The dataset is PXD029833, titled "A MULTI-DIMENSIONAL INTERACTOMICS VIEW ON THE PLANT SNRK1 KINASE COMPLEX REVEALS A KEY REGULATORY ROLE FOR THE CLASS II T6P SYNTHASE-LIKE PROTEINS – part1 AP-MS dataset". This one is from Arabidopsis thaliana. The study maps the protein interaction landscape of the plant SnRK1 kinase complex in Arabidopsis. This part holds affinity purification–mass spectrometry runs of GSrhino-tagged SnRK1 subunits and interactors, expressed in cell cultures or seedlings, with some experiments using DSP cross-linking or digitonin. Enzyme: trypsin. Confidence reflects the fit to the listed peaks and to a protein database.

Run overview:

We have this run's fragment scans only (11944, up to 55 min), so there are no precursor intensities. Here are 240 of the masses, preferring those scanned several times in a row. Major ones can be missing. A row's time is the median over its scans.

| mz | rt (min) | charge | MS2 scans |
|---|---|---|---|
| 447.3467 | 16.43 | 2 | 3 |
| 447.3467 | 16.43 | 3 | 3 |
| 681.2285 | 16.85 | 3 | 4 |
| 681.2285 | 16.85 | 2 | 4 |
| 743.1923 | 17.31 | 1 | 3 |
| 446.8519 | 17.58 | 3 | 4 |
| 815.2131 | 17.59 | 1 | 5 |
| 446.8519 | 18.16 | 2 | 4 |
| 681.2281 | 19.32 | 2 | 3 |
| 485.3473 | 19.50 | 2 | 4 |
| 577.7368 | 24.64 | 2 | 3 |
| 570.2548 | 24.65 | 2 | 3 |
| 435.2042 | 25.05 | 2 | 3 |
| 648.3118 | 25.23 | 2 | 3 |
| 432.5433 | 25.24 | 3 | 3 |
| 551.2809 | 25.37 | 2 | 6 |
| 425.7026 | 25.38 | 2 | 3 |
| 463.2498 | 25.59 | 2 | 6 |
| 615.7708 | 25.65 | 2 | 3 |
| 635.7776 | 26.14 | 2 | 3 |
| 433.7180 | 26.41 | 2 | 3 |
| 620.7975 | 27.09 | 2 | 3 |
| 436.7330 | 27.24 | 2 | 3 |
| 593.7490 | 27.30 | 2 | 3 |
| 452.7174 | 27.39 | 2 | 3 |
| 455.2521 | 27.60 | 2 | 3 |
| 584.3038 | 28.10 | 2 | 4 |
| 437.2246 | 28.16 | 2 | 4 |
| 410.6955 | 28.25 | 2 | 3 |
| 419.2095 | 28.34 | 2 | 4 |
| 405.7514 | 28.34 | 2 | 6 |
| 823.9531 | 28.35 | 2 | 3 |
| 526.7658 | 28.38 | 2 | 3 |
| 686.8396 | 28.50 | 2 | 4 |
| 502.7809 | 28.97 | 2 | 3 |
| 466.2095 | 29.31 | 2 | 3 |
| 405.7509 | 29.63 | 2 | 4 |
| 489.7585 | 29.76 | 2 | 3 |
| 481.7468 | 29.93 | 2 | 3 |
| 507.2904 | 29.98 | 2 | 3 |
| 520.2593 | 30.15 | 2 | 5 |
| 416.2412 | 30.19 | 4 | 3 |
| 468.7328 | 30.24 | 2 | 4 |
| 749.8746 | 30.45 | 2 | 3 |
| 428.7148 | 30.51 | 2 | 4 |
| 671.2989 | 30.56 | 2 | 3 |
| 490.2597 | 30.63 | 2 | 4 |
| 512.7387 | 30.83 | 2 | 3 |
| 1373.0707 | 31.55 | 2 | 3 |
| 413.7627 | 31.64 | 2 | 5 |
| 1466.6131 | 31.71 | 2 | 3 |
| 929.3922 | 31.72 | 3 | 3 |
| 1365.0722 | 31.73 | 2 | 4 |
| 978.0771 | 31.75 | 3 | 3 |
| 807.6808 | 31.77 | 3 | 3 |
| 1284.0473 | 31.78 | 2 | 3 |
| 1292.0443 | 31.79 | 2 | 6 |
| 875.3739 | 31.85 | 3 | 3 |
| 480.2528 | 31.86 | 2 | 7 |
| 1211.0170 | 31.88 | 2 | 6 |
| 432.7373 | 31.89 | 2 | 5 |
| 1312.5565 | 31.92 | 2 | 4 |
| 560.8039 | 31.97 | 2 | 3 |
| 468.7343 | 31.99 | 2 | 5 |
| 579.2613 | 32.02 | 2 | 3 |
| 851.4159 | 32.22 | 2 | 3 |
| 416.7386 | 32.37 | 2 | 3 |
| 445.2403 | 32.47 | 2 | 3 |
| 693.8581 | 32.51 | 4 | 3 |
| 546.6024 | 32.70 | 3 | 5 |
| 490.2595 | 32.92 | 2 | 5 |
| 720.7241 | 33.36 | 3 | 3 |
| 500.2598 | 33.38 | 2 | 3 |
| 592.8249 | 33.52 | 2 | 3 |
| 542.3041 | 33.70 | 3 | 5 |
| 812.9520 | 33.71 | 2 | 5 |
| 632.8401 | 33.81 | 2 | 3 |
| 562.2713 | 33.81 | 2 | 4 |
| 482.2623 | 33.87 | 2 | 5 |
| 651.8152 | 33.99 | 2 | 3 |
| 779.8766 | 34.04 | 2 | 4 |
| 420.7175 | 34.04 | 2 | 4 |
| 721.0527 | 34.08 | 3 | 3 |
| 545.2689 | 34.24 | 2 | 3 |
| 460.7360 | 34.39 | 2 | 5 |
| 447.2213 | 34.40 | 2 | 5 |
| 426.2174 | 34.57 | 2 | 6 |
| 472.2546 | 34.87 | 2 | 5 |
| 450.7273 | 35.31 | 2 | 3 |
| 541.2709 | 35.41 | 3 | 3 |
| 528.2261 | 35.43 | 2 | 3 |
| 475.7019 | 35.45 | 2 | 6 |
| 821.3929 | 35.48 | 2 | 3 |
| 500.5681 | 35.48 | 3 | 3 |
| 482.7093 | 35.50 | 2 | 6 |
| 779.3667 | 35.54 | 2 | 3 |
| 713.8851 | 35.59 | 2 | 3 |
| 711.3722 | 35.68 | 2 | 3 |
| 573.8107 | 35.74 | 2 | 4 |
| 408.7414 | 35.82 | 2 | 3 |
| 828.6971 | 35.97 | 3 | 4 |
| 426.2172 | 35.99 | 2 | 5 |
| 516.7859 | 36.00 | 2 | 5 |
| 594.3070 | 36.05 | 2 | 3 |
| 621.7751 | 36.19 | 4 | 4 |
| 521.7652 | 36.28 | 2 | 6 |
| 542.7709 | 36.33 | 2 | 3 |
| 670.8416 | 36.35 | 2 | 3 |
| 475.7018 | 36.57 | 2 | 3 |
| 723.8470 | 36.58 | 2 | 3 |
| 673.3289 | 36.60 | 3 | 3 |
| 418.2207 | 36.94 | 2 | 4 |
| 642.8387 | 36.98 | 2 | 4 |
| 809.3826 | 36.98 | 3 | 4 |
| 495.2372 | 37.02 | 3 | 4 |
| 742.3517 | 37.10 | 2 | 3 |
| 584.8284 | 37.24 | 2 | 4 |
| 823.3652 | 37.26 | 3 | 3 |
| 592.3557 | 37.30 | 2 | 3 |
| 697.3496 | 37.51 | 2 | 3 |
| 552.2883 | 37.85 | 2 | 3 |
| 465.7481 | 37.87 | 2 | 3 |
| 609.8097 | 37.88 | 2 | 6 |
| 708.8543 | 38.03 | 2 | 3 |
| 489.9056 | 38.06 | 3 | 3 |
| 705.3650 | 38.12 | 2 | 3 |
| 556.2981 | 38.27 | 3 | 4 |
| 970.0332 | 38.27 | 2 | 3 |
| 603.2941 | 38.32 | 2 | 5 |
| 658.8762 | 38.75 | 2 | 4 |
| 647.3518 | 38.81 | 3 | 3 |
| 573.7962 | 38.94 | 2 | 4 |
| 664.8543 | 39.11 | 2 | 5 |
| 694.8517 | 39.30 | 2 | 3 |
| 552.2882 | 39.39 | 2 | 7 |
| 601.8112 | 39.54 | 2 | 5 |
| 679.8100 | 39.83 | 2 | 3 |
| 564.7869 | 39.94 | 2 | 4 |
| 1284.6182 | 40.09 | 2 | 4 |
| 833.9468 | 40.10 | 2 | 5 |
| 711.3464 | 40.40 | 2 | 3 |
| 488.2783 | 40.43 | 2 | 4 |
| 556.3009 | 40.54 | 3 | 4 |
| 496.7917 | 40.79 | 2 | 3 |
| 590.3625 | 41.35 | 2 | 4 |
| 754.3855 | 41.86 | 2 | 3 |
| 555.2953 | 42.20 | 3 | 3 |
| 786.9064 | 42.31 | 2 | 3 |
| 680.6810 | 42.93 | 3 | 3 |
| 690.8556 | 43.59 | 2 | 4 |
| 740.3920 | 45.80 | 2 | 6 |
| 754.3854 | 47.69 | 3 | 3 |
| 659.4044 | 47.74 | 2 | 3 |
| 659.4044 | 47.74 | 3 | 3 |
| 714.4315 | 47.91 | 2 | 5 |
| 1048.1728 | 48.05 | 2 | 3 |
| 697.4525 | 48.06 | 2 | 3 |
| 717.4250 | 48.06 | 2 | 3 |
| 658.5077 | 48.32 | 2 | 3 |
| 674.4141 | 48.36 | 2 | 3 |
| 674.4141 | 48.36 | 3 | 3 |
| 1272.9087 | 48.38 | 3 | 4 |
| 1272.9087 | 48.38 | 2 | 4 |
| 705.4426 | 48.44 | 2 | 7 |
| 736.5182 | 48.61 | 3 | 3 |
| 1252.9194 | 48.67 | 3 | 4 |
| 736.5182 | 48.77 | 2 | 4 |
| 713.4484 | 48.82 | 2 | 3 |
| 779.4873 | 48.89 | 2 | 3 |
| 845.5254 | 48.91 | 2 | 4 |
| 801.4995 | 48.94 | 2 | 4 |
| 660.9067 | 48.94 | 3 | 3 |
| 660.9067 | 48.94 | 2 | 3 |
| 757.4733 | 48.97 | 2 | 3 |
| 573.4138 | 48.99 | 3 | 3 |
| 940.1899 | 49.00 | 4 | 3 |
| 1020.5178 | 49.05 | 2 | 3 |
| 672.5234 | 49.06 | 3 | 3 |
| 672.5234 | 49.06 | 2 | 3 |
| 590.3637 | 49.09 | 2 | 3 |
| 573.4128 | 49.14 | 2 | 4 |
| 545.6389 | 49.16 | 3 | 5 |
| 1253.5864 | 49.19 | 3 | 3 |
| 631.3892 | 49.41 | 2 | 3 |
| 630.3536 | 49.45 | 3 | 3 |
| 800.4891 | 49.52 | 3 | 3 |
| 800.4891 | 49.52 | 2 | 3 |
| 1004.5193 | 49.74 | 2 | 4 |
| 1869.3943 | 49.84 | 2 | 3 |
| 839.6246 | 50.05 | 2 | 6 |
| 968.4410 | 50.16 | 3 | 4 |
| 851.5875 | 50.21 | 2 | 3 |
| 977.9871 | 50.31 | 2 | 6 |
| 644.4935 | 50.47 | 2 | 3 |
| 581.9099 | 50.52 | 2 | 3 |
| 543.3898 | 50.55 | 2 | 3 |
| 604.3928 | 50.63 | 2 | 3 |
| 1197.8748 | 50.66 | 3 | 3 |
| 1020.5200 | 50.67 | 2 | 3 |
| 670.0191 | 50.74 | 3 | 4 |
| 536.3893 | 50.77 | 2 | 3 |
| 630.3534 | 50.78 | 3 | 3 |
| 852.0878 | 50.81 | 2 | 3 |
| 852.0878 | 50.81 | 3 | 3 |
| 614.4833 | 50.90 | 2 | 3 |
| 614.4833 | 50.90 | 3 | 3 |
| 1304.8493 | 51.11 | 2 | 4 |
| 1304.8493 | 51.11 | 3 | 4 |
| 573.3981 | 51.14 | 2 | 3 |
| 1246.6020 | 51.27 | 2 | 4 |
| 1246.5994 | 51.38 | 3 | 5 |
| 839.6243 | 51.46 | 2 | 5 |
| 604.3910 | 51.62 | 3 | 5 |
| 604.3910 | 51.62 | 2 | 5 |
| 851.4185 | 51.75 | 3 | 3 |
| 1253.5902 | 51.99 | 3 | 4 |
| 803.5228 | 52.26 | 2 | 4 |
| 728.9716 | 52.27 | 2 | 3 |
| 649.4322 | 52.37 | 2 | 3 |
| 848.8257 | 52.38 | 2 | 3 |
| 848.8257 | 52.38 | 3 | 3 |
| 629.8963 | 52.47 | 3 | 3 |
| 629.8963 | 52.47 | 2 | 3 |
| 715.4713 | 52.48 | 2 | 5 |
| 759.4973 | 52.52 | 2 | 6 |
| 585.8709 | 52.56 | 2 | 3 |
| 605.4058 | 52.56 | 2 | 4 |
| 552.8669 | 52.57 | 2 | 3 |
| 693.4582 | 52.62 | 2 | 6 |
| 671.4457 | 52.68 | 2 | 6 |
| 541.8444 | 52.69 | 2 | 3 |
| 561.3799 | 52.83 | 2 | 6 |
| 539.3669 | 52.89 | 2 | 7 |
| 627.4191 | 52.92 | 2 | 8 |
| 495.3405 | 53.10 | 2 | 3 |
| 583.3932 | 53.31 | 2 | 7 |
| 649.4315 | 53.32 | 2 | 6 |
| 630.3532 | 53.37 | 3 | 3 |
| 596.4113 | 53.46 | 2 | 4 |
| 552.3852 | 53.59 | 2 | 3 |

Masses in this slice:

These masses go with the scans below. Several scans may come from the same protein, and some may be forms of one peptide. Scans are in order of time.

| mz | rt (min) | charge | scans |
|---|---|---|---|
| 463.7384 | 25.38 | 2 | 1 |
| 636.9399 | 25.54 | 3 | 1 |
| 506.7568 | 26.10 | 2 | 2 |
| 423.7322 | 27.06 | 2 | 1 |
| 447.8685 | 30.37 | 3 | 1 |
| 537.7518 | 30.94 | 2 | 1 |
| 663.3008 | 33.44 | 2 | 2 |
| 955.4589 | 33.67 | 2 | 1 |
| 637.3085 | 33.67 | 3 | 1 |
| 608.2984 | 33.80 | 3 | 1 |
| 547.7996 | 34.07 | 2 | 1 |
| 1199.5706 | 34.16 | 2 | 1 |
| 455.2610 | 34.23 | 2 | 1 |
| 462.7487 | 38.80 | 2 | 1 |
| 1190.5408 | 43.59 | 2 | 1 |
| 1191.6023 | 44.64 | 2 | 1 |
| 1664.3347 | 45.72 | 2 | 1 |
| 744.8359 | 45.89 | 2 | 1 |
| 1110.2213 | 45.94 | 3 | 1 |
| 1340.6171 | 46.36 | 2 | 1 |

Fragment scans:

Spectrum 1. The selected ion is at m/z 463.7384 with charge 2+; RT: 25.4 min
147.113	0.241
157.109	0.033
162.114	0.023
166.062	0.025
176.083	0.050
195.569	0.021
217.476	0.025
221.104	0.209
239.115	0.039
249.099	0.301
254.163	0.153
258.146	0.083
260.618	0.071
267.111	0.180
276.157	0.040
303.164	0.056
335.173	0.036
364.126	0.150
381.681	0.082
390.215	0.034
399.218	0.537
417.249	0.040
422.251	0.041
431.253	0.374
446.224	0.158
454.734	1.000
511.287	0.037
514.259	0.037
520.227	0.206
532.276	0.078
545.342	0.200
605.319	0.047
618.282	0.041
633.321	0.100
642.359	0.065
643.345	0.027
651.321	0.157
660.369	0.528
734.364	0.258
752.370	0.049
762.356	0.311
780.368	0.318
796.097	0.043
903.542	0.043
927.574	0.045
Fragment annotation: {"147.113": "y1+", "276.157": "y2+", "545.342": "y4+", "660.369": "y5+", "399.218": "y6++", "267.111": "b2+", "651.321": "b5+", "780.368": "b6+", "258.146": "y2-H2O+", "642.359": "y5-H2O+", "643.345": "y5-NH3+", "390.215": "y6-H2O++", "249.099": "b2-H2O+", "364.126": "b3-H2O+", "520.227": "b4-H2O+", "260.618": "b4-H2O++", "762.356": "b6-H2O+", "381.681": "b6-H2O++", "239.115": "a2+", "752.370": "a6+", "454.734": "parent-H2O++"}
ID: EHDRLEK (confidence 0.95)
Protein: Serine carboxypeptidase-like 49 (SCPL49, P32826)

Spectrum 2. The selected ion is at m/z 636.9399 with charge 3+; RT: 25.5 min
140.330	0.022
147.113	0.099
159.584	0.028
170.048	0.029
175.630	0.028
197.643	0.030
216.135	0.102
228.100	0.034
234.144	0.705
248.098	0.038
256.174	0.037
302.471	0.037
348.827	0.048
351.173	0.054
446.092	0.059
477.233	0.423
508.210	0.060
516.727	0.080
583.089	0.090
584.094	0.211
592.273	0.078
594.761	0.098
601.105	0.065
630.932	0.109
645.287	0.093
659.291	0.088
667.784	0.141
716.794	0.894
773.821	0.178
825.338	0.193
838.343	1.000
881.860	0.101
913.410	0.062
Fragment annotation: {"147.113": "y1+", "234.144": "y2+", "477.233": "y5+", "594.761": "b9++", "659.291": "b10++", "716.794": "b11++", "773.821": "b13++", "838.343": "b14++", "881.860": "b15++", "216.135": "y2-H2O+", "913.410": "b7-NH3+", "630.932": "parent-H2O+++"}
ID: REREETEEEEN[+0.9840]GGESK (confidence 0.90)
Protein: Protein EMBRYO DEFECTIVE 514 (EMB514, Q8L557)

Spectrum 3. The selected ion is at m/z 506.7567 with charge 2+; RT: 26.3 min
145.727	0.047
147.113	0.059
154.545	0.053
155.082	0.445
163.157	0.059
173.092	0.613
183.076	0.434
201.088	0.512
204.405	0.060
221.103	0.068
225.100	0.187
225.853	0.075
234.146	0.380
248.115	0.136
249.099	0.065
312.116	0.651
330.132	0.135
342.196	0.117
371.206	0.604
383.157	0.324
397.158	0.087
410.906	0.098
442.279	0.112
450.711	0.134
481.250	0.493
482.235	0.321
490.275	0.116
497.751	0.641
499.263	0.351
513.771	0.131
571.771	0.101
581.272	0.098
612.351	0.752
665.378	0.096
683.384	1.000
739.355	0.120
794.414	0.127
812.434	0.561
Fragment annotation: {"147.113": "y1+", "234.146": "y2+", "371.206": "y3+", "499.263": "y4+", "612.351": "y5+", "683.384": "y6+", "342.196": "y6++", "812.434": "y7+", "201.088": "b2+", "330.132": "b3+", "481.250": "y4-H2O+", "482.235": "y4-NH3+", "665.378": "y6-H2O+", "794.414": "y7-H2O+", "183.076": "b2-H2O+", "312.116": "b3-H2O+", "383.157": "b4-H2O+", "173.092": "a2+", "497.751": "parent-H2O++", "225.100": "HS internal"}
ID: EAEALQHSK (confidence 0.99)
Protein: RNA cytidine acetyltransferase 2 (At3g57940, Q9M2Q4)

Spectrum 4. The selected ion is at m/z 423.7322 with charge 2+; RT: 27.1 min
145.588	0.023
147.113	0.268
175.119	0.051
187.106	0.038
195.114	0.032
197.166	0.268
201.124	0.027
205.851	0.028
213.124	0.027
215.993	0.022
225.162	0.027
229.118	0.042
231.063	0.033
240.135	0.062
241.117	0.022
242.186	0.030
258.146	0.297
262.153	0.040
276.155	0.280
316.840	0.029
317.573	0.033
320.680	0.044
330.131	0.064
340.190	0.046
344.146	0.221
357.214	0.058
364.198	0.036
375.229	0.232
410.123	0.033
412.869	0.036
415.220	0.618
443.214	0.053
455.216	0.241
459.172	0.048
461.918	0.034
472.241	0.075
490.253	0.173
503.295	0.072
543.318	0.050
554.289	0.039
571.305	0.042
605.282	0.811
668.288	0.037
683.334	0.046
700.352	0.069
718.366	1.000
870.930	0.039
Fragment annotation: {"147.113": "y1+", "276.155": "y2+", "375.229": "y3+", "490.253": "y4+", "605.282": "y5+", "718.366": "y6+", "242.186": "b2+", "357.214": "b3+", "472.241": "b4+", "571.305": "b5+", "700.352": "b6+", "258.146": "y2-H2O+", "225.162": "b2-NH3+", "340.190": "b3-NH3+", "455.216": "b4-NH3+", "554.289": "b5-NH3+", "683.334": "b6-NH3+", "543.318": "a5+", "415.220": "parent-NH3++", "201.124": "ID-CO internal", "229.118": "ID internal", "231.063": "DD internal", "330.131": "DDV internal", "344.146": "IDD internal", "443.214": "IDDV internal", "459.172": "DDVE internal"}
ID: KIDDVEK (confidence 0.99)
Protein: Obg-like ATPase 1 (YchF1, Q9SA73)

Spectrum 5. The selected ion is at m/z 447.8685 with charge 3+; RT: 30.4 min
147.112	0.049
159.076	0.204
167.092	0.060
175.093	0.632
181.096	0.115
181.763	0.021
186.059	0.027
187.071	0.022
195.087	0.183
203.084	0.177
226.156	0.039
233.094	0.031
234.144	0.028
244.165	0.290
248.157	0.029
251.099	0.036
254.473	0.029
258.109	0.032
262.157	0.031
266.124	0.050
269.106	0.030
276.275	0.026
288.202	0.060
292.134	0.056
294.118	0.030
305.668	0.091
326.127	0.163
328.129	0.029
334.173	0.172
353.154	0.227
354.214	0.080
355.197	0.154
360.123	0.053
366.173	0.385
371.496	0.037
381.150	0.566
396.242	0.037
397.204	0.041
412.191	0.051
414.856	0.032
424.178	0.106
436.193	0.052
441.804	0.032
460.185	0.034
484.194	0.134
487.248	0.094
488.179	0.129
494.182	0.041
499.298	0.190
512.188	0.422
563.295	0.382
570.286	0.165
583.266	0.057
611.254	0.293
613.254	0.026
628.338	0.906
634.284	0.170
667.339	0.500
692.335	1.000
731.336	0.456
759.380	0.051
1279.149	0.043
Fragment annotation: {"147.112": "y1+", "244.165": "y2+", "487.248": "y4+", "634.284": "y5+", "731.336": "y6+", "366.173": "y6++", "187.071": "b2+", "381.150": "b4+", "512.188": "b5+", "611.254": "b6+", "226.156": "y2-H2O+", "354.214": "y3-H2O+", "355.197": "y3-NH3+", "570.286": "y5-CH4SO+", "667.339": "y6-CH4SO+", "334.173": "y6-CH4SO++", "494.182": "b5-H2O+", "159.076": "a2+", "353.154": "a4+", "484.194": "a5+", "583.266": "a6+", "266.124": "AGH internal", "326.127": "GHM internal", "360.123": "PM[+15.9949]D internal", "488.179": "PM[+15.9949]DQ internal"}
ID: DAGHMVPM[+15.9949]DQPK (confidence 0.99)
Protein: Serine carboxypeptidase-like 49 (SCPL49, P32826) (or a close relative)

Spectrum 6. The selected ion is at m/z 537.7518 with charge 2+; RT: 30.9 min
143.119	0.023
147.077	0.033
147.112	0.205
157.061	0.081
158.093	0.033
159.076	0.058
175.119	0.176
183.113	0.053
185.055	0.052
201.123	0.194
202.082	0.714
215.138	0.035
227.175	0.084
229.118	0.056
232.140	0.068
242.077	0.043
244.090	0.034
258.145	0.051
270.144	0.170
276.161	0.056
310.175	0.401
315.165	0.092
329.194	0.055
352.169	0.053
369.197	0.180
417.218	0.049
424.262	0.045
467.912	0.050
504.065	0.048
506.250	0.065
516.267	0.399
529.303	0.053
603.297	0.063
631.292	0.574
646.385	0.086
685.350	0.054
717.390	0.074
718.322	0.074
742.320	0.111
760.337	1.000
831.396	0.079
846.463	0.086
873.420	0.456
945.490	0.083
Fragment annotation: {"175.119": "y1+", "232.140": "y2+", "369.197": "y3+", "516.267": "y4+", "631.292": "y5+", "760.337": "y6+", "873.420": "y7+", "202.082": "b2+", "315.165": "b3+", "158.093": "y1-NH3+", "352.169": "y3-NH3+", "742.320": "y6-H2O+", "185.055": "b2-NH3+"}
ID: SNIEDFHGR (confidence 0.99)
Protein: SAM domain-containing protein (At1g70180, A0A5S9WTF6)

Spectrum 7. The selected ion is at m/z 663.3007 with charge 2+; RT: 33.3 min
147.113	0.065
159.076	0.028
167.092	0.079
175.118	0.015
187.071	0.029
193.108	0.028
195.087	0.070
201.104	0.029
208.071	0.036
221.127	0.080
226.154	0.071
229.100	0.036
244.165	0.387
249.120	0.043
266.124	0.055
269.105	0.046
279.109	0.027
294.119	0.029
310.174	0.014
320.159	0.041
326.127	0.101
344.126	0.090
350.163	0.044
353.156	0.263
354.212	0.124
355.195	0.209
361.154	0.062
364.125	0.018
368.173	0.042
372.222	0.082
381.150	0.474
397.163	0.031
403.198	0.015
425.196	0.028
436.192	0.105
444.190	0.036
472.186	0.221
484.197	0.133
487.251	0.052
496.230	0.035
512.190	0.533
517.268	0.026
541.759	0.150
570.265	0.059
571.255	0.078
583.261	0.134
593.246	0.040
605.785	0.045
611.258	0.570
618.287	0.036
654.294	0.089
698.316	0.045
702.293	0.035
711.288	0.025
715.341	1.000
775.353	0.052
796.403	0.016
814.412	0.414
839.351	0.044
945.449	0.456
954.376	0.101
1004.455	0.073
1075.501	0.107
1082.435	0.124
Compared with scan 5, the neutral mass is about 16.00 Da lighter. Shared peaks include scan 5's b2+, b4+, b5+, b6+, y1+, y2+ and y4+. Shifted by that mass: scan 5's y5+ to 618.287, y6+ to 715.341.
Fragment annotation: {"147.113": "y1+", "244.165": "y2+", "372.222": "y3+", "487.251": "y4+", "618.287": "y5+", "715.341": "y6+", "814.412": "y7+", "945.449": "y8+", "541.759": "y9++", "570.265": "y10++", "605.785": "y11++", "187.071": "b2+", "381.150": "b4+", "512.190": "b5+", "611.258": "b6+", "839.351": "b8+", "954.376": "b9+", "1082.435": "b10+", "226.154": "y2-H2O+", "354.212": "y3-H2O+", "355.195": "y3-NH3+", "698.316": "y6-NH3+", "796.403": "y7-H2O+", "593.246": "b6-H2O+", "159.076": "a2+", "353.156": "a4+", "484.197": "a5+", "583.261": "a6+", "654.294": "parent-H2O++", "167.092": "GH-CO internal", "195.087": "GH internal", "201.104": "PM-CO internal", "229.100": "PM internal", "266.124": "AGH internal", "269.105": "HM internal", "326.127": "GHM internal", "344.126": "PMD internal", "368.173": "HMV internal", "397.163": "AGHM internal", "425.196": "GHMV internal", "472.186": "PMDQ internal"}
ID: DAGHMVPMDQPK (confidence 0.99)
Protein: Serine carboxypeptidase-like 49 (SCPL49, P32826) (or a close relative)

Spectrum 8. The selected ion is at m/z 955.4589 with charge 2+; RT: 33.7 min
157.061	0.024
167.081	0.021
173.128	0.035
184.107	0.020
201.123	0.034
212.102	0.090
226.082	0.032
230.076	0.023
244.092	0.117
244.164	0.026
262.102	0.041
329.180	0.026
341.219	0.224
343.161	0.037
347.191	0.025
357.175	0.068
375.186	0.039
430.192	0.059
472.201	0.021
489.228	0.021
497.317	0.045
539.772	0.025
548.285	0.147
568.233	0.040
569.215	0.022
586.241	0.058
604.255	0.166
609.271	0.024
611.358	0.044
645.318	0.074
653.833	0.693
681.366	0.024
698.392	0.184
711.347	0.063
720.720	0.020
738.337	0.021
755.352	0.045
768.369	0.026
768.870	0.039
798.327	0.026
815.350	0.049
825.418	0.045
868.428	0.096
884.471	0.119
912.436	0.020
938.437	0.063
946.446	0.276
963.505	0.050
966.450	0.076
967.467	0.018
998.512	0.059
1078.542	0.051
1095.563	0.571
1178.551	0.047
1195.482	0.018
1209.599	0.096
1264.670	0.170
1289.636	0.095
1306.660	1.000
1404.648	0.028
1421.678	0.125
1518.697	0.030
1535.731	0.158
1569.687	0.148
Fragment annotation: {"244.164": "y2+", "341.219": "y3+", "497.317": "y4+", "611.358": "y5+", "698.392": "y6+", "884.471": "y7+", "998.512": "y8+", "1095.563": "y9+", "548.285": "y9++", "1209.599": "y10+", "1306.660": "y11+", "653.833": "y11++", "1421.678": "y12+", "711.347": "y12++", "1535.731": "y13+", "768.369": "y13++", "868.428": "y15++", "262.102": "b3+", "375.186": "b4+", "489.228": "b5+", "604.255": "b6+", "815.350": "b8+", "1569.687": "b14+", "681.366": "y6-NH3+", "1078.542": "y9-NH3+", "539.772": "y9-NH3++", "1289.636": "y11-NH3+", "645.318": "y11-NH3++", "1404.648": "y12-NH3+", "1518.697": "y13-NH3+", "157.061": "b2-H2O+", "244.092": "b3-H2O+", "357.175": "b4-H2O+", "472.201": "b5-NH3+", "586.241": "b6-H2O+", "798.327": "b8-NH3+", "347.191": "a4+", "946.446": "parent-H2O++", "173.128": "SL-CO internal", "184.107": "PN-CO internal", "201.123": "SL internal", "212.102": "PN internal", "230.076": "ND internal", "343.161": "LND internal", "430.192": "SLND internal", "609.271": "PNPNW internal", "755.352": "PNWSNR internal", "768.870": "y13++ iso1"}
ID: SSSLNDPNPNWSNRPPK (confidence 0.99)
Protein: Multiple organellar RNA editing factor 8, chloroplastic/mitochondrial (MORF8, Q9LKA5)

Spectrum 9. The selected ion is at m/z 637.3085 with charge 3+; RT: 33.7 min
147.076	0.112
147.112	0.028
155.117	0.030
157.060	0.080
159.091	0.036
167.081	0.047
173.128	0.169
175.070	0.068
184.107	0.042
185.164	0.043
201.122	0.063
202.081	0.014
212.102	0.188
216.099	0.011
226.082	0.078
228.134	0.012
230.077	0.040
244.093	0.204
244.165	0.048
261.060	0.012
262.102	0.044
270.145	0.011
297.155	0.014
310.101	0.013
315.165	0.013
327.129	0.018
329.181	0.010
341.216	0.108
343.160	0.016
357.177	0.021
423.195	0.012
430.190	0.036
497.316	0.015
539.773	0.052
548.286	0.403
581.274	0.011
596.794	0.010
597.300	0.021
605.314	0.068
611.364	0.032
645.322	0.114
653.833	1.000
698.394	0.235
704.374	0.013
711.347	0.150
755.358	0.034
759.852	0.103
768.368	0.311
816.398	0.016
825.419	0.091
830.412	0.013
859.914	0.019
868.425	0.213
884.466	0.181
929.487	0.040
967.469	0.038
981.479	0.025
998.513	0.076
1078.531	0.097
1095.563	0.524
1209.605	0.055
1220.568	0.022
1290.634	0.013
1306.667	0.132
Same neutral mass as scan 8, in a different charge state and at about the same time. Shared peaks include that scan's y9+, y9++, y10+, y11+, y11++, y12++, y13++ and y15++.
Fragment annotation: {"147.112": "y1+", "244.165": "y2+", "341.216": "y3+", "497.316": "y4+", "611.364": "y5+", "698.394": "y6+", "884.466": "y7+", "998.513": "y8+", "1095.563": "y9+", "548.286": "y9++", "1209.605": "y10+", "605.314": "y10++", "1306.667": "y11+", "653.833": "y11++", "711.347": "y12++", "768.368": "y13++", "868.425": "y15++", "175.070": "b2+", "262.102": "b3+", "981.479": "y8-NH3+", "1078.531": "y9-NH3+", "539.773": "y9-NH3++", "596.794": "y10-NH3++", "645.322": "y11-NH3++", "759.852": "y13-NH3++", "816.398": "y14-NH3++", "859.914": "y15-NH3++", "157.060": "b2-H2O+", "244.093": "b3-H2O+", "357.177": "b4-H2O+", "147.076": "a2+", "173.128": "SL-CO internal", "184.107": "PN-CO internal", "201.122": "SL internal", "202.081": "SN internal", "212.102": "PN internal", "228.134": "LN internal", "230.077": "ND internal", "297.155": "SLN-H2O internal", "315.165": "SLN internal", "327.129": "NDP internal", "343.160": "LND internal", "423.195": "PNPN internal", "430.190": "SLND internal", "755.358": "PNWSNR internal", "159.091": "imm. W"}
ID: SSSLNDPNPNWSNRPPK (confidence 0.99)
Protein: Multiple organellar RNA editing factor 8, chloroplastic/mitochondrial (MORF8, Q9LKA5)

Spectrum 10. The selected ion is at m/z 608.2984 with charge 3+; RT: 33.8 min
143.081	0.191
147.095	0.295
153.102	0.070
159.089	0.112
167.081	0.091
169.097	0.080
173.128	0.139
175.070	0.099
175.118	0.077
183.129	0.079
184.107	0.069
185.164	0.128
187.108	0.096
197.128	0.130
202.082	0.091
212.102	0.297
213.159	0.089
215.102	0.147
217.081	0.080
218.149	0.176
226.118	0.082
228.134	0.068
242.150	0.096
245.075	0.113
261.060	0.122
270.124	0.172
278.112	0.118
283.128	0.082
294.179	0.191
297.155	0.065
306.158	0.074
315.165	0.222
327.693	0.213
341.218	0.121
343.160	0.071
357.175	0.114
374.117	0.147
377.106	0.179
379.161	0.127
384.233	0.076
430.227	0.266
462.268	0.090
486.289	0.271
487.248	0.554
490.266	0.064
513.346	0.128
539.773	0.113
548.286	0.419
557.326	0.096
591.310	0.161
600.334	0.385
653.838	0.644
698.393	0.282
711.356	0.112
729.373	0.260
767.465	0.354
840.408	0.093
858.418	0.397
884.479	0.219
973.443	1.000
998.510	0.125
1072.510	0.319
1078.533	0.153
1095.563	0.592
Against scan 8, this peptide measures about 87.03 Da lighter. The peaks in common include scan 8's y3+, y6+, y7+, y8+, y9+, y9++, y11++ and y12++. Moved by the same mass: scan 8's b3+ to 175.070 (b2+ here).
Fragment annotation: {"341.218": "y3+", "698.393": "y6+", "884.479": "y7+", "998.510": "y8+", "1095.563": "y9+", "548.286": "y9++", "653.838": "y11++", "711.356": "y12++", "175.070": "b2+", "1078.533": "y9-NH3+", "539.773": "y9-NH3++", "297.155": "SLN-H2O internal", "315.165": "SLN internal", "343.160": "LND internal", "159.089": "imm. W"}
ID: SSLNDPNPNWSNRPPK (confidence 0.99)
Protein: Multiple organellar RNA editing factor 8, chloroplastic/mitochondrial (MORF8, Q9LKA5)

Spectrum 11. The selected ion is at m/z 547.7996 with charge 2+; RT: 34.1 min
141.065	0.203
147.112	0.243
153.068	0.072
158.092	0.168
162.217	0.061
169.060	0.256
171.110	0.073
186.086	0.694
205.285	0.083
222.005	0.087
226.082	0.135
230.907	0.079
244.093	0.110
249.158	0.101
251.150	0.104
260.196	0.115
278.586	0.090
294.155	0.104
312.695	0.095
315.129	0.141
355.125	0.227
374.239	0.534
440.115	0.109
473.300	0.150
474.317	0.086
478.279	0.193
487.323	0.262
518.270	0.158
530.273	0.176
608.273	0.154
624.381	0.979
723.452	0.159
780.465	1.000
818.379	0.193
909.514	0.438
Fragment annotation: {"147.112": "y1+", "260.196": "y2+", "374.239": "y3+", "487.323": "y4+", "624.381": "y5+", "312.695": "y5++", "723.452": "y6+", "780.465": "y7+", "909.514": "y8+", "186.086": "b2+", "315.129": "b3+", "608.273": "b6+", "169.060": "b2-NH3+", "355.125": "b4-NH3+", "818.379": "b8-NH3+", "158.092": "a2+", "226.082": "NE-H2O internal", "244.093": "NE internal", "251.150": "HI internal", "294.155": "GVH internal", "478.279": "HINL internal"}
ID: ANEGVHINLK (confidence 0.99)
Protein: Serine carboxypeptidase-like 49 (SCPL49, P32826)

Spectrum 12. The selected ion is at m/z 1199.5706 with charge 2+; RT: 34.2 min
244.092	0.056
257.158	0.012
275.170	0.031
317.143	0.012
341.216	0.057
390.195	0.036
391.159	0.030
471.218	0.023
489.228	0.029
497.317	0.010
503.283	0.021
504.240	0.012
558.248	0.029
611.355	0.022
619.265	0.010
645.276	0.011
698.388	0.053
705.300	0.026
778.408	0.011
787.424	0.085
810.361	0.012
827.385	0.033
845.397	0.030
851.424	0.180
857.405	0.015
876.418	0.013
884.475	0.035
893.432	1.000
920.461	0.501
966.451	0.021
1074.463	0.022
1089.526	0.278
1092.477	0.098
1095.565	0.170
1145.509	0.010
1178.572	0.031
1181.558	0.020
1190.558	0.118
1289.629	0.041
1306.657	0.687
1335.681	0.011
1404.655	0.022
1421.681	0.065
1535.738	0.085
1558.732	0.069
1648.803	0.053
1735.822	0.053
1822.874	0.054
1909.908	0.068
Against scan 9, this peptide measures about 488.22 Da heavier. Recurring here: that scan's y3+, y4+, y5+, y6+, y7+, y9+ and y11+.
Fragment annotation: {"341.216": "y3+", "497.317": "y4+", "611.355": "y5+", "698.388": "y6+", "884.475": "y7+", "1095.565": "y9+", "1306.657": "y11+", "1421.681": "y12+", "1535.738": "y13+", "1648.803": "y14+", "1735.822": "y15+", "1822.874": "y16+", "1909.908": "y17+", "317.143": "b3+", "489.228": "b5+", "1092.477": "b11+", "1289.629": "y11-NH3+", "1404.655": "y12-NH3+", "471.218": "b5-H2O+", "558.248": "b6-H2O+", "645.276": "b7-H2O+", "845.397": "b9-H2O+", "1074.463": "b11-H2O+", "1190.558": "parent-H2O++"}
ID: STQATSSSLNDPNPNWSNRPPK (confidence 0.99)
Protein: Multiple organellar RNA editing factor 8, chloroplastic/mitochondrial (MORF8, Q9LKA5)

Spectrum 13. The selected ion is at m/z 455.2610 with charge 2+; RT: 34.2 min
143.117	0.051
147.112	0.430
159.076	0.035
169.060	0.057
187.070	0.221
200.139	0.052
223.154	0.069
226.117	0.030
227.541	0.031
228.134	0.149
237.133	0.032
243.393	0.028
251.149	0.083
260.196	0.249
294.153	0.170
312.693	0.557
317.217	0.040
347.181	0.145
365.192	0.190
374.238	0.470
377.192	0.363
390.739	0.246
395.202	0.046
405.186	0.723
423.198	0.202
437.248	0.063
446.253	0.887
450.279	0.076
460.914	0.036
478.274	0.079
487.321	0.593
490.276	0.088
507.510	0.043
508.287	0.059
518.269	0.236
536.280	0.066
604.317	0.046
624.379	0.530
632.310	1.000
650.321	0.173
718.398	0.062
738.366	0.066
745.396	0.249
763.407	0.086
Compared with scan 11, the neutral mass is about 185.08 Da lighter. The peaks in common include scan 11's y1+, y2+, y3+, y4+, y5+ and y5++. Shifted by that mass: scan 11's b6+ to 423.198 (b4+ here).
Fragment annotation: {"147.112": "y1+", "260.196": "y2+", "374.238": "y3+", "487.321": "y4+", "624.379": "y5+", "312.693": "y5++", "390.739": "y7++", "187.070": "b2+", "423.198": "b4+", "536.280": "b5+", "650.321": "b6+", "763.407": "b7+", "169.060": "b2-H2O+", "405.186": "b4-H2O+", "518.269": "b5-H2O+", "632.310": "b6-H2O+", "745.396": "b7-H2O+", "159.076": "a2+", "395.202": "a4+", "508.287": "a5+", "446.253": "parent-H2O++", "200.139": "IN-CO internal", "223.154": "HI-CO internal", "228.134": "IN internal", "237.133": "VH internal", "251.149": "HI internal", "294.153": "GVH internal", "365.192": "HIN internal", "478.274": "HINL internal"}
ID: EGVHINLK (confidence 0.99)
Protein: Serine carboxypeptidase-like 49 (SCPL49, P32826)

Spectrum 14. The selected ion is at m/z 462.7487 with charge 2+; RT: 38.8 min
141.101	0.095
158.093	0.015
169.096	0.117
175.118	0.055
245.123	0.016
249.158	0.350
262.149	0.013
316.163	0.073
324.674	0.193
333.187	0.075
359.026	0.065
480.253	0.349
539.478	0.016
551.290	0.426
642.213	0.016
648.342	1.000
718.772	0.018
Fragment annotation: {"175.118": "y1+", "262.149": "y2+", "333.187": "y3+", "480.253": "y4+", "551.290": "y5+", "648.342": "y6+", "324.674": "y6++", "158.093": "y1-NH3+", "245.123": "y2-NH3+", "316.163": "y3-NH3+", "249.158": "a2+", "141.101": "PA-CO internal", "169.096": "PA internal"}
ID: YIPAFASR (confidence 0.99)
Protein: Serine carboxypeptidase-like 49 (SCPL49, P32826)

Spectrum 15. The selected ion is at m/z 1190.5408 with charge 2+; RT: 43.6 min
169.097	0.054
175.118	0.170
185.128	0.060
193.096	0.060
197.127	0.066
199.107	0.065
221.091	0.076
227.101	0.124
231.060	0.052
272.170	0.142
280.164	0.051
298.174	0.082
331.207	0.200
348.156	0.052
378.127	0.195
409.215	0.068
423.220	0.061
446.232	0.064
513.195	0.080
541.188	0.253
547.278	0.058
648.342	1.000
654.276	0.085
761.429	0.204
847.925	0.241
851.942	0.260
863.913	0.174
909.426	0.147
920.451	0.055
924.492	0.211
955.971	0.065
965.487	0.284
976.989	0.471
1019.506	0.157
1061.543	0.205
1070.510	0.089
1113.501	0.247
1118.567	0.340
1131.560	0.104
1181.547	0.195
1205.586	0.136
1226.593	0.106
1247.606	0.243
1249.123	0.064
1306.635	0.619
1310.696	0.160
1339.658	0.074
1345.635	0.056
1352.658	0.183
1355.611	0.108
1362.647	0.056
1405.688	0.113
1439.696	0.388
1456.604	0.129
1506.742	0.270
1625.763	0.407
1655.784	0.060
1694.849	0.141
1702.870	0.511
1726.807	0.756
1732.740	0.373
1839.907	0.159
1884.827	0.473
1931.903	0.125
Fragment annotation: {"175.118": "y1+", "648.342": "y6+", "761.429": "y7+", "924.492": "y8+", "1061.543": "y9+", "1118.567": "y10+", "1352.658": "y12+", "1439.696": "y13+", "1625.763": "y15+", "1726.807": "y16+", "863.913": "y16++", "1839.907": "y17+", "920.451": "y17++", "231.060": "b2+", "378.127": "b3+", "541.188": "b4+", "654.276": "b5+", "1456.604": "b13+", "1732.740": "b15+", "513.195": "a4+", "1181.547": "parent-H2O++", "169.097": "PA internal"}
ID: N[+0.9840]DFYITGESYAGHYIPAFASR (confidence 0.95)
Protein: Serine carboxypeptidase-like 49 (SCPL49, P32826)

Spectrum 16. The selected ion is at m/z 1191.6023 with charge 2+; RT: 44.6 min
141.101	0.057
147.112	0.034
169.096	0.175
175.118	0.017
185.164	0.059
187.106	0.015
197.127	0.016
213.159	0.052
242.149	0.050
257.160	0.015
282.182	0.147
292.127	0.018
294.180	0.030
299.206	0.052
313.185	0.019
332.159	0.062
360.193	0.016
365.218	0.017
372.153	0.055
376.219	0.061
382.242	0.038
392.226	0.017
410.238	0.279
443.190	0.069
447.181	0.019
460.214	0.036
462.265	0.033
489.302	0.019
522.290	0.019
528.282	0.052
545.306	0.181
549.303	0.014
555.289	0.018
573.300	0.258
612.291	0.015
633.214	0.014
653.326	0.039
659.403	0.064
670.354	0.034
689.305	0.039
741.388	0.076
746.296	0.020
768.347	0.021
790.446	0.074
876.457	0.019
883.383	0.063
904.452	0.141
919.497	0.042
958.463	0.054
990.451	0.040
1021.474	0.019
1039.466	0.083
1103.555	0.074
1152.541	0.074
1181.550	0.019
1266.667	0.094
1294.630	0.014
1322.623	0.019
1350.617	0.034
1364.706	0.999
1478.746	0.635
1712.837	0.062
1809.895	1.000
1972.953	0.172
Fragment annotation: {"147.112": "y1+", "376.219": "y3+", "489.302": "y4+", "659.403": "y6+", "790.446": "y7+", "919.497": "y8+", "1266.667": "y11+", "1478.746": "y13+", "1712.837": "y15+", "1809.895": "y16+", "1972.953": "y17+", "169.096": "b2+", "282.182": "b3+", "410.238": "b4+", "573.300": "b5+", "670.354": "b6+", "741.388": "b7+", "904.452": "b8+", "1350.617": "b12+", "257.160": "y2-H2O+", "392.226": "b4-H2O+", "555.289": "b5-H2O+", "653.326": "b6-NH3+", "141.101": "a2+", "382.242": "a4+", "545.306": "a5+", "876.457": "a8+", "242.149": "LQ internal", "292.127": "QY internal", "313.185": "ALQ internal", "332.159": "YPA internal", "447.181": "AYPD internal", "460.214": "QYPA internal", "689.305": "PDYALE internal"}
ID: PALQYPAYPDYALEMGLITQK (confidence 0.99)
Protein: Serine carboxypeptidase-like 49 (SCPL49, P32826)

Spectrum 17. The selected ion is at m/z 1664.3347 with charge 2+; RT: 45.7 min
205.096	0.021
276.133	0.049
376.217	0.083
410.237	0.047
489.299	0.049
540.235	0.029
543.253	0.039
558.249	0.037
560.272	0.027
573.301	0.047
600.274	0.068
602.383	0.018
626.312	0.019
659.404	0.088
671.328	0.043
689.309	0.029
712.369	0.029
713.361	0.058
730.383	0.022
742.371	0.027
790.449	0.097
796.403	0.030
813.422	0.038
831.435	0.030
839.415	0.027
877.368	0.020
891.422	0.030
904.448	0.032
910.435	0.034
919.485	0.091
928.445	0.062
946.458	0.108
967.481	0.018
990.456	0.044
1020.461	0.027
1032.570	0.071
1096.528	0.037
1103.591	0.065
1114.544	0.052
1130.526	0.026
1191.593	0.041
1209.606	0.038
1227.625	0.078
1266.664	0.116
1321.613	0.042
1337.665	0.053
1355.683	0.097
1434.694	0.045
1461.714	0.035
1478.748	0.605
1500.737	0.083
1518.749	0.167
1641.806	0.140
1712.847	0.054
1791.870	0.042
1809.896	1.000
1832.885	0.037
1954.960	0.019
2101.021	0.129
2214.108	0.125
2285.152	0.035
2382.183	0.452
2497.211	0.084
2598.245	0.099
Against scan 16, the neutral mass is about 945.46 Da heavier. The peaks in common include scan 16's y4+, y6+, y7+, y8+, y11+, y13+, y15+ and y16+. Moved by the same mass: scan 16's b2+ to 1114.544 (b12+ here), b3+ to 1227.625 (b13+ here), b4+ to 1355.683 (b14+ here), b5+ to 1518.749 (b15+ here).
Fragment annotation: {"376.217": "y3+", "489.299": "y4+", "602.383": "y5+", "659.404": "y6+", "790.449": "y7+", "919.485": "y8+", "1032.570": "y9+", "1103.591": "y10+", "1266.664": "y11+", "1478.748": "y13+", "1641.806": "y14+", "1712.847": "y15+", "1809.896": "y16+", "2101.021": "y18+", "2214.108": "y19+", "2285.152": "y20+", "2382.183": "y21+", "1191.593": "y21++", "2497.211": "y22+", "2598.245": "y23+", "205.096": "b2+", "276.133": "b3+", "560.272": "b6+", "730.383": "b8+", "831.435": "b9+", "946.458": "b10+", "1114.544": "b12+", "1227.625": "b13+", "1355.683": "b14+", "1518.749": "b15+", "1461.714": "y13-NH3+", "1791.870": "y16-H2O+", "1954.960": "y17-H2O+", "543.253": "b6-NH3+", "600.274": "b7-NH3+", "712.369": "b8-H2O+", "713.361": "b8-NH3+", "813.422": "b9-H2O+", "928.445": "b10-H2O+", "1096.528": "b12-H2O+", "1209.606": "b13-H2O+", "1337.665": "b14-H2O+", "1500.737": "b15-H2O+", "1832.885": "b18-NH3+", "410.237": "PALQ internal", "573.301": "PALQY internal", "689.309": "PDYALE internal"}
ID: GFAIGNGLTDPALQYPAYPDYALEMGLITQK (confidence 0.99)
Protein: Serine carboxypeptidase-like 49 (SCPL49, P32826)

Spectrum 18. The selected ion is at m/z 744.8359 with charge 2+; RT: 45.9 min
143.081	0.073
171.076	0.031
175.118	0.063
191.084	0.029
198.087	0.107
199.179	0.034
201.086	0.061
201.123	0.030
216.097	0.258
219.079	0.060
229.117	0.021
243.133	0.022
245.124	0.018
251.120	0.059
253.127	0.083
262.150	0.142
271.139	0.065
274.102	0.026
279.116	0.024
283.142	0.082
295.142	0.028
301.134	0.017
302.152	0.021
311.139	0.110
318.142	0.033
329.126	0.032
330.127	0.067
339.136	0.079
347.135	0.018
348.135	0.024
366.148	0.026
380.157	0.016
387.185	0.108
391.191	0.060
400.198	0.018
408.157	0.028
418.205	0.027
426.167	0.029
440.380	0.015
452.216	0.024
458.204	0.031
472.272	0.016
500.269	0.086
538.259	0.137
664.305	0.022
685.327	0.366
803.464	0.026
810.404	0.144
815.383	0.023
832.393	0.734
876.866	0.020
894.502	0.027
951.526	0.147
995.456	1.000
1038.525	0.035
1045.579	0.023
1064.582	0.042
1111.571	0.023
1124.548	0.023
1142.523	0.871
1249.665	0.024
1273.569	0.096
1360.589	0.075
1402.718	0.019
Fragment annotation: {"175.118": "y1+", "262.150": "y2+", "391.191": "y3+", "538.259": "y4+", "685.327": "y5+", "832.393": "y6+", "995.456": "y7+", "1142.523": "y8+", "1273.569": "y9+", "1360.589": "y10+", "216.097": "b3+", "347.135": "b4+", "245.124": "y2-NH3+", "198.087": "b3-H2O+", "329.126": "b4-H2O+", "191.084": "SM-CO internal", "219.079": "SM internal", "251.120": "MF-CO internal", "279.116": "MF internal", "283.142": "FY-CO internal", "295.142": "FF internal", "311.139": "FY internal", "348.135": "SMF-H2O internal", "366.148": "SMF internal", "458.204": "FYF internal"}
ID: GASMFYFFFESR (confidence 0.99)
Protein: Serine carboxypeptidase-like 49 (SCPL49, P32826)

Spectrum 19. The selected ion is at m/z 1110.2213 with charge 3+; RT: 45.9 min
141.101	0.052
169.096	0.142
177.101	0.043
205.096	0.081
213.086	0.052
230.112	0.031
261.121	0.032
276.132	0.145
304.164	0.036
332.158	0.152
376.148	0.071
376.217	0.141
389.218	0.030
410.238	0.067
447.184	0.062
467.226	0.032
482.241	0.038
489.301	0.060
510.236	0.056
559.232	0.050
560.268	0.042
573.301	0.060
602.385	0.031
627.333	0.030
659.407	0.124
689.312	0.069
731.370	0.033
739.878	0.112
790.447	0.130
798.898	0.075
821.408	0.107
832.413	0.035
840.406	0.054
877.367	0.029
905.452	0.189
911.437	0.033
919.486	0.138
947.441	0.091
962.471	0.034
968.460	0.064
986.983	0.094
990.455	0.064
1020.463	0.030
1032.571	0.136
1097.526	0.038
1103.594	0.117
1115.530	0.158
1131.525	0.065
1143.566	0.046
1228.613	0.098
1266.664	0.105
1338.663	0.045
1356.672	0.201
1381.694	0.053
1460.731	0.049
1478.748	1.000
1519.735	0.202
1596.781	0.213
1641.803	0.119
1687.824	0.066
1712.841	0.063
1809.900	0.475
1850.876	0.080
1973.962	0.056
Compared with scan 17, the neutral mass is about 0.99 Da heavier. The peaks in common include scan 17's y7+, y8+, y9+, y11+, y13+, y14+, y15+ and y16+. Shifted by that mass: scan 17's b8+ to 731.370, b9+ to 832.413, b10+ to 947.441, b12+ to 1115.530, b13+ to 1228.613.
Fragment annotation: {"376.217": "y3+", "489.301": "y4+", "602.385": "y5+", "659.407": "y6+", "790.447": "y7+", "919.486": "y8+", "1032.571": "y9+", "1266.664": "y11+", "1381.694": "y12+", "1478.748": "y13+", "739.878": "y13++", "1641.803": "y14+", "821.408": "y14++", "1712.841": "y15+", "1809.900": "y16+", "905.452": "y16++", "986.983": "y17++", "205.096": "b2+", "276.132": "b3+", "389.218": "b4+", "731.370": "b8+", "832.413": "b9+", "947.441": "b10+", "1115.530": "b12+", "1228.613": "b13+", "1356.672": "b14+", "1519.735": "b15+", "1687.824": "b17+", "1850.876": "b18+", "1460.731": "y13-H2O+", "1097.526": "b12-H2O+", "1338.663": "b14-H2O+", "177.101": "a2+", "141.101": "PA-CO internal", "169.096": "PA internal", "213.086": "DP internal", "230.112": "TQ internal", "261.121": "YP internal", "332.158": "YPA internal", "376.148": "YPD internal", "410.238": "PALQ internal", "447.184": "AYPD internal", "560.268": "PDYAL internal", "573.301": "PALQY internal", "689.312": "PDYALE internal"}
ID: GFAIGN[+0.9840]GLTDPALQYPAYPDYALEMGLITQK (confidence 0.85); something unlisted (confidence 0.15)
Protein: Serine carboxypeptidase-like 49 (SCPL49, P32826)

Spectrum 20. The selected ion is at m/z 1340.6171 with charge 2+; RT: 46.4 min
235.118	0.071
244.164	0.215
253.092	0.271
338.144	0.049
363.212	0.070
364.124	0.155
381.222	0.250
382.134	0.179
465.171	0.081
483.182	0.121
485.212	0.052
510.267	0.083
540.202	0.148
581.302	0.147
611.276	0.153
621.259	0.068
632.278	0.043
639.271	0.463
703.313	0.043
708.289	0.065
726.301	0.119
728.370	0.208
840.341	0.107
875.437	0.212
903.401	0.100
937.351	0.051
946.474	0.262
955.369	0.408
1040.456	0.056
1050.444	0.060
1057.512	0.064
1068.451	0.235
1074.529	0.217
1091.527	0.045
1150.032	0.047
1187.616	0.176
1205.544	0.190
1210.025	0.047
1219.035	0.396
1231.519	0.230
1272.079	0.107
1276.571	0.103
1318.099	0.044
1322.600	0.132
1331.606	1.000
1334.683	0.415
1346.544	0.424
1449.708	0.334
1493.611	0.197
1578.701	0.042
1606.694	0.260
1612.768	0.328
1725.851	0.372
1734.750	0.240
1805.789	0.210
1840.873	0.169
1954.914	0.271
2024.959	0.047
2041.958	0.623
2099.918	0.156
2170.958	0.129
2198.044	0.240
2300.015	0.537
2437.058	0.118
Fragment annotation: {"244.164": "y2+", "381.222": "y3+", "510.267": "y4+", "581.302": "y5+", "728.370": "y6+", "875.437": "y7+", "946.474": "y8+", "1074.529": "y9+", "1187.616": "y10+", "1334.683": "y11+", "1449.708": "y12+", "1612.768": "y13+", "1725.851": "y14+", "1840.873": "y15+", "1954.914": "y16+", "2041.958": "y17+", "2198.044": "y19+", "1272.079": "y22++", "253.092": "b2+", "382.134": "b3+", "483.182": "b4+", "540.202": "b5+", "639.271": "b6+", "726.301": "b7+", "840.341": "b8+", "955.369": "b9+", "1068.451": "b10+", "1231.519": "b11+", "1346.544": "b12+", "1493.611": "b13+", "1606.694": "b14+", "1734.750": "b15+", "1805.789": "b16+", "903.401": "b16++", "2099.918": "b18+", "2170.958": "b19+", "2300.015": "b20+", "2437.058": "b21+", "1219.035": "b21++", "363.212": "y3-H2O+", "1057.512": "y9-NH3+", "364.124": "b3-H2O+", "465.171": "b4-H2O+", "621.259": "b6-H2O+", "708.289": "b7-H2O+", "937.351": "b9-H2O+", "1050.444": "b10-H2O+", "1210.025": "b21-H2O++", "611.276": "a6+", "1040.456": "a10+", "1578.701": "a14+", "1331.606": "parent-H2O++", "235.118": "HP internal", "338.144": "AEH internal", "485.212": "FAEH internal"}
ID: HDETGVSNDLYDFLQAFFAEHPK (confidence 0.99)
Protein: Serine carboxypeptidase-like 49 (SCPL49, P32826)

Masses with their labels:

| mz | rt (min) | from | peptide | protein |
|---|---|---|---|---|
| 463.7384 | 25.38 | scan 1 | EHDRLEK | SCPL49 |
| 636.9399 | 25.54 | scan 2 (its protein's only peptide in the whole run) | REREETEEEEN[+0.9840]GGESK | EMB514 (rests on one peptide) |
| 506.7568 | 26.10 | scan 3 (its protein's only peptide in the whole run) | EAEALQHSK | At3g57940 (rests on one peptide) |
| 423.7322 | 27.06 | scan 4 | KIDDVEK | YchF1 |
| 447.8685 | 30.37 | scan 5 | DAGHMVPM[+15.9949]DQPK | SCPL49 (or a close relative) |
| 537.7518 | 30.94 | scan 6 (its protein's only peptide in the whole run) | SNIEDFHGR | SAM domain-containing protein (A0A5S9WTF6) (rests on one peptide) |
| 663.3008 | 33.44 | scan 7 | DAGHMVPMDQPK | SCPL49 (or a close relative) |
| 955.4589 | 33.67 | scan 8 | SSSLNDPNPNWSNRPPK | MORF8 |
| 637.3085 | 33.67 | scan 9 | SSSLNDPNPNWSNRPPK | MORF8 |
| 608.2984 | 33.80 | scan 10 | SSLNDPNPNWSNRPPK | MORF8 |
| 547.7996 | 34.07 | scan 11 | ANEGVHINLK | SCPL49 |
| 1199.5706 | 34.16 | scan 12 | STQATSSSLNDPNPNWSNRPPK | MORF8 |
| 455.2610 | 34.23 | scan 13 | EGVHINLK | SCPL49 |
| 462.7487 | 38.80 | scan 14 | YIPAFASR | SCPL49 |
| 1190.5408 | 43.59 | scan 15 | N[+0.9840]DFYITGESYAGHYIPAFASR | SCPL49 |
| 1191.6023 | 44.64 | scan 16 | PALQYPAYPDYALEMGLITQK | SCPL49 |
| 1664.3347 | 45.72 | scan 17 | GFAIGNGLTDPALQYPAYPDYALEMGLITQK | SCPL49 |
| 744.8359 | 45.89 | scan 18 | GASMFYFFFESR | SCPL49 |
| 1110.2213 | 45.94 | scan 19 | GFAIGN[+0.9840]GLTDPALQYPAYPDYALEMGLITQK | SCPL49 |
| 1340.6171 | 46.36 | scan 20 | HDETGVSNDLYDFLQAFFAEHPK | SCPL49 |

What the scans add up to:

- Scans 1, 5, 7, 11, 13, 14, 15, 16, 17, 18, 19 and 20: 10 peptides of Serine carboxypeptidase-like 49 (SCPL49, P32826). These scans cover residues 111-122, 195-217, 221-241, 248-295 and 471-482 of its 516 residues. 1 of the peptides could also come from a close relative.
- Scans 8, 9, 10 and 12: 3 peptides of Multiple organellar RNA editing factor 8, chloroplastic/mitochondrial (MORF8, Q9LKA5). These scans cover residues 66-87 of its 395 residues.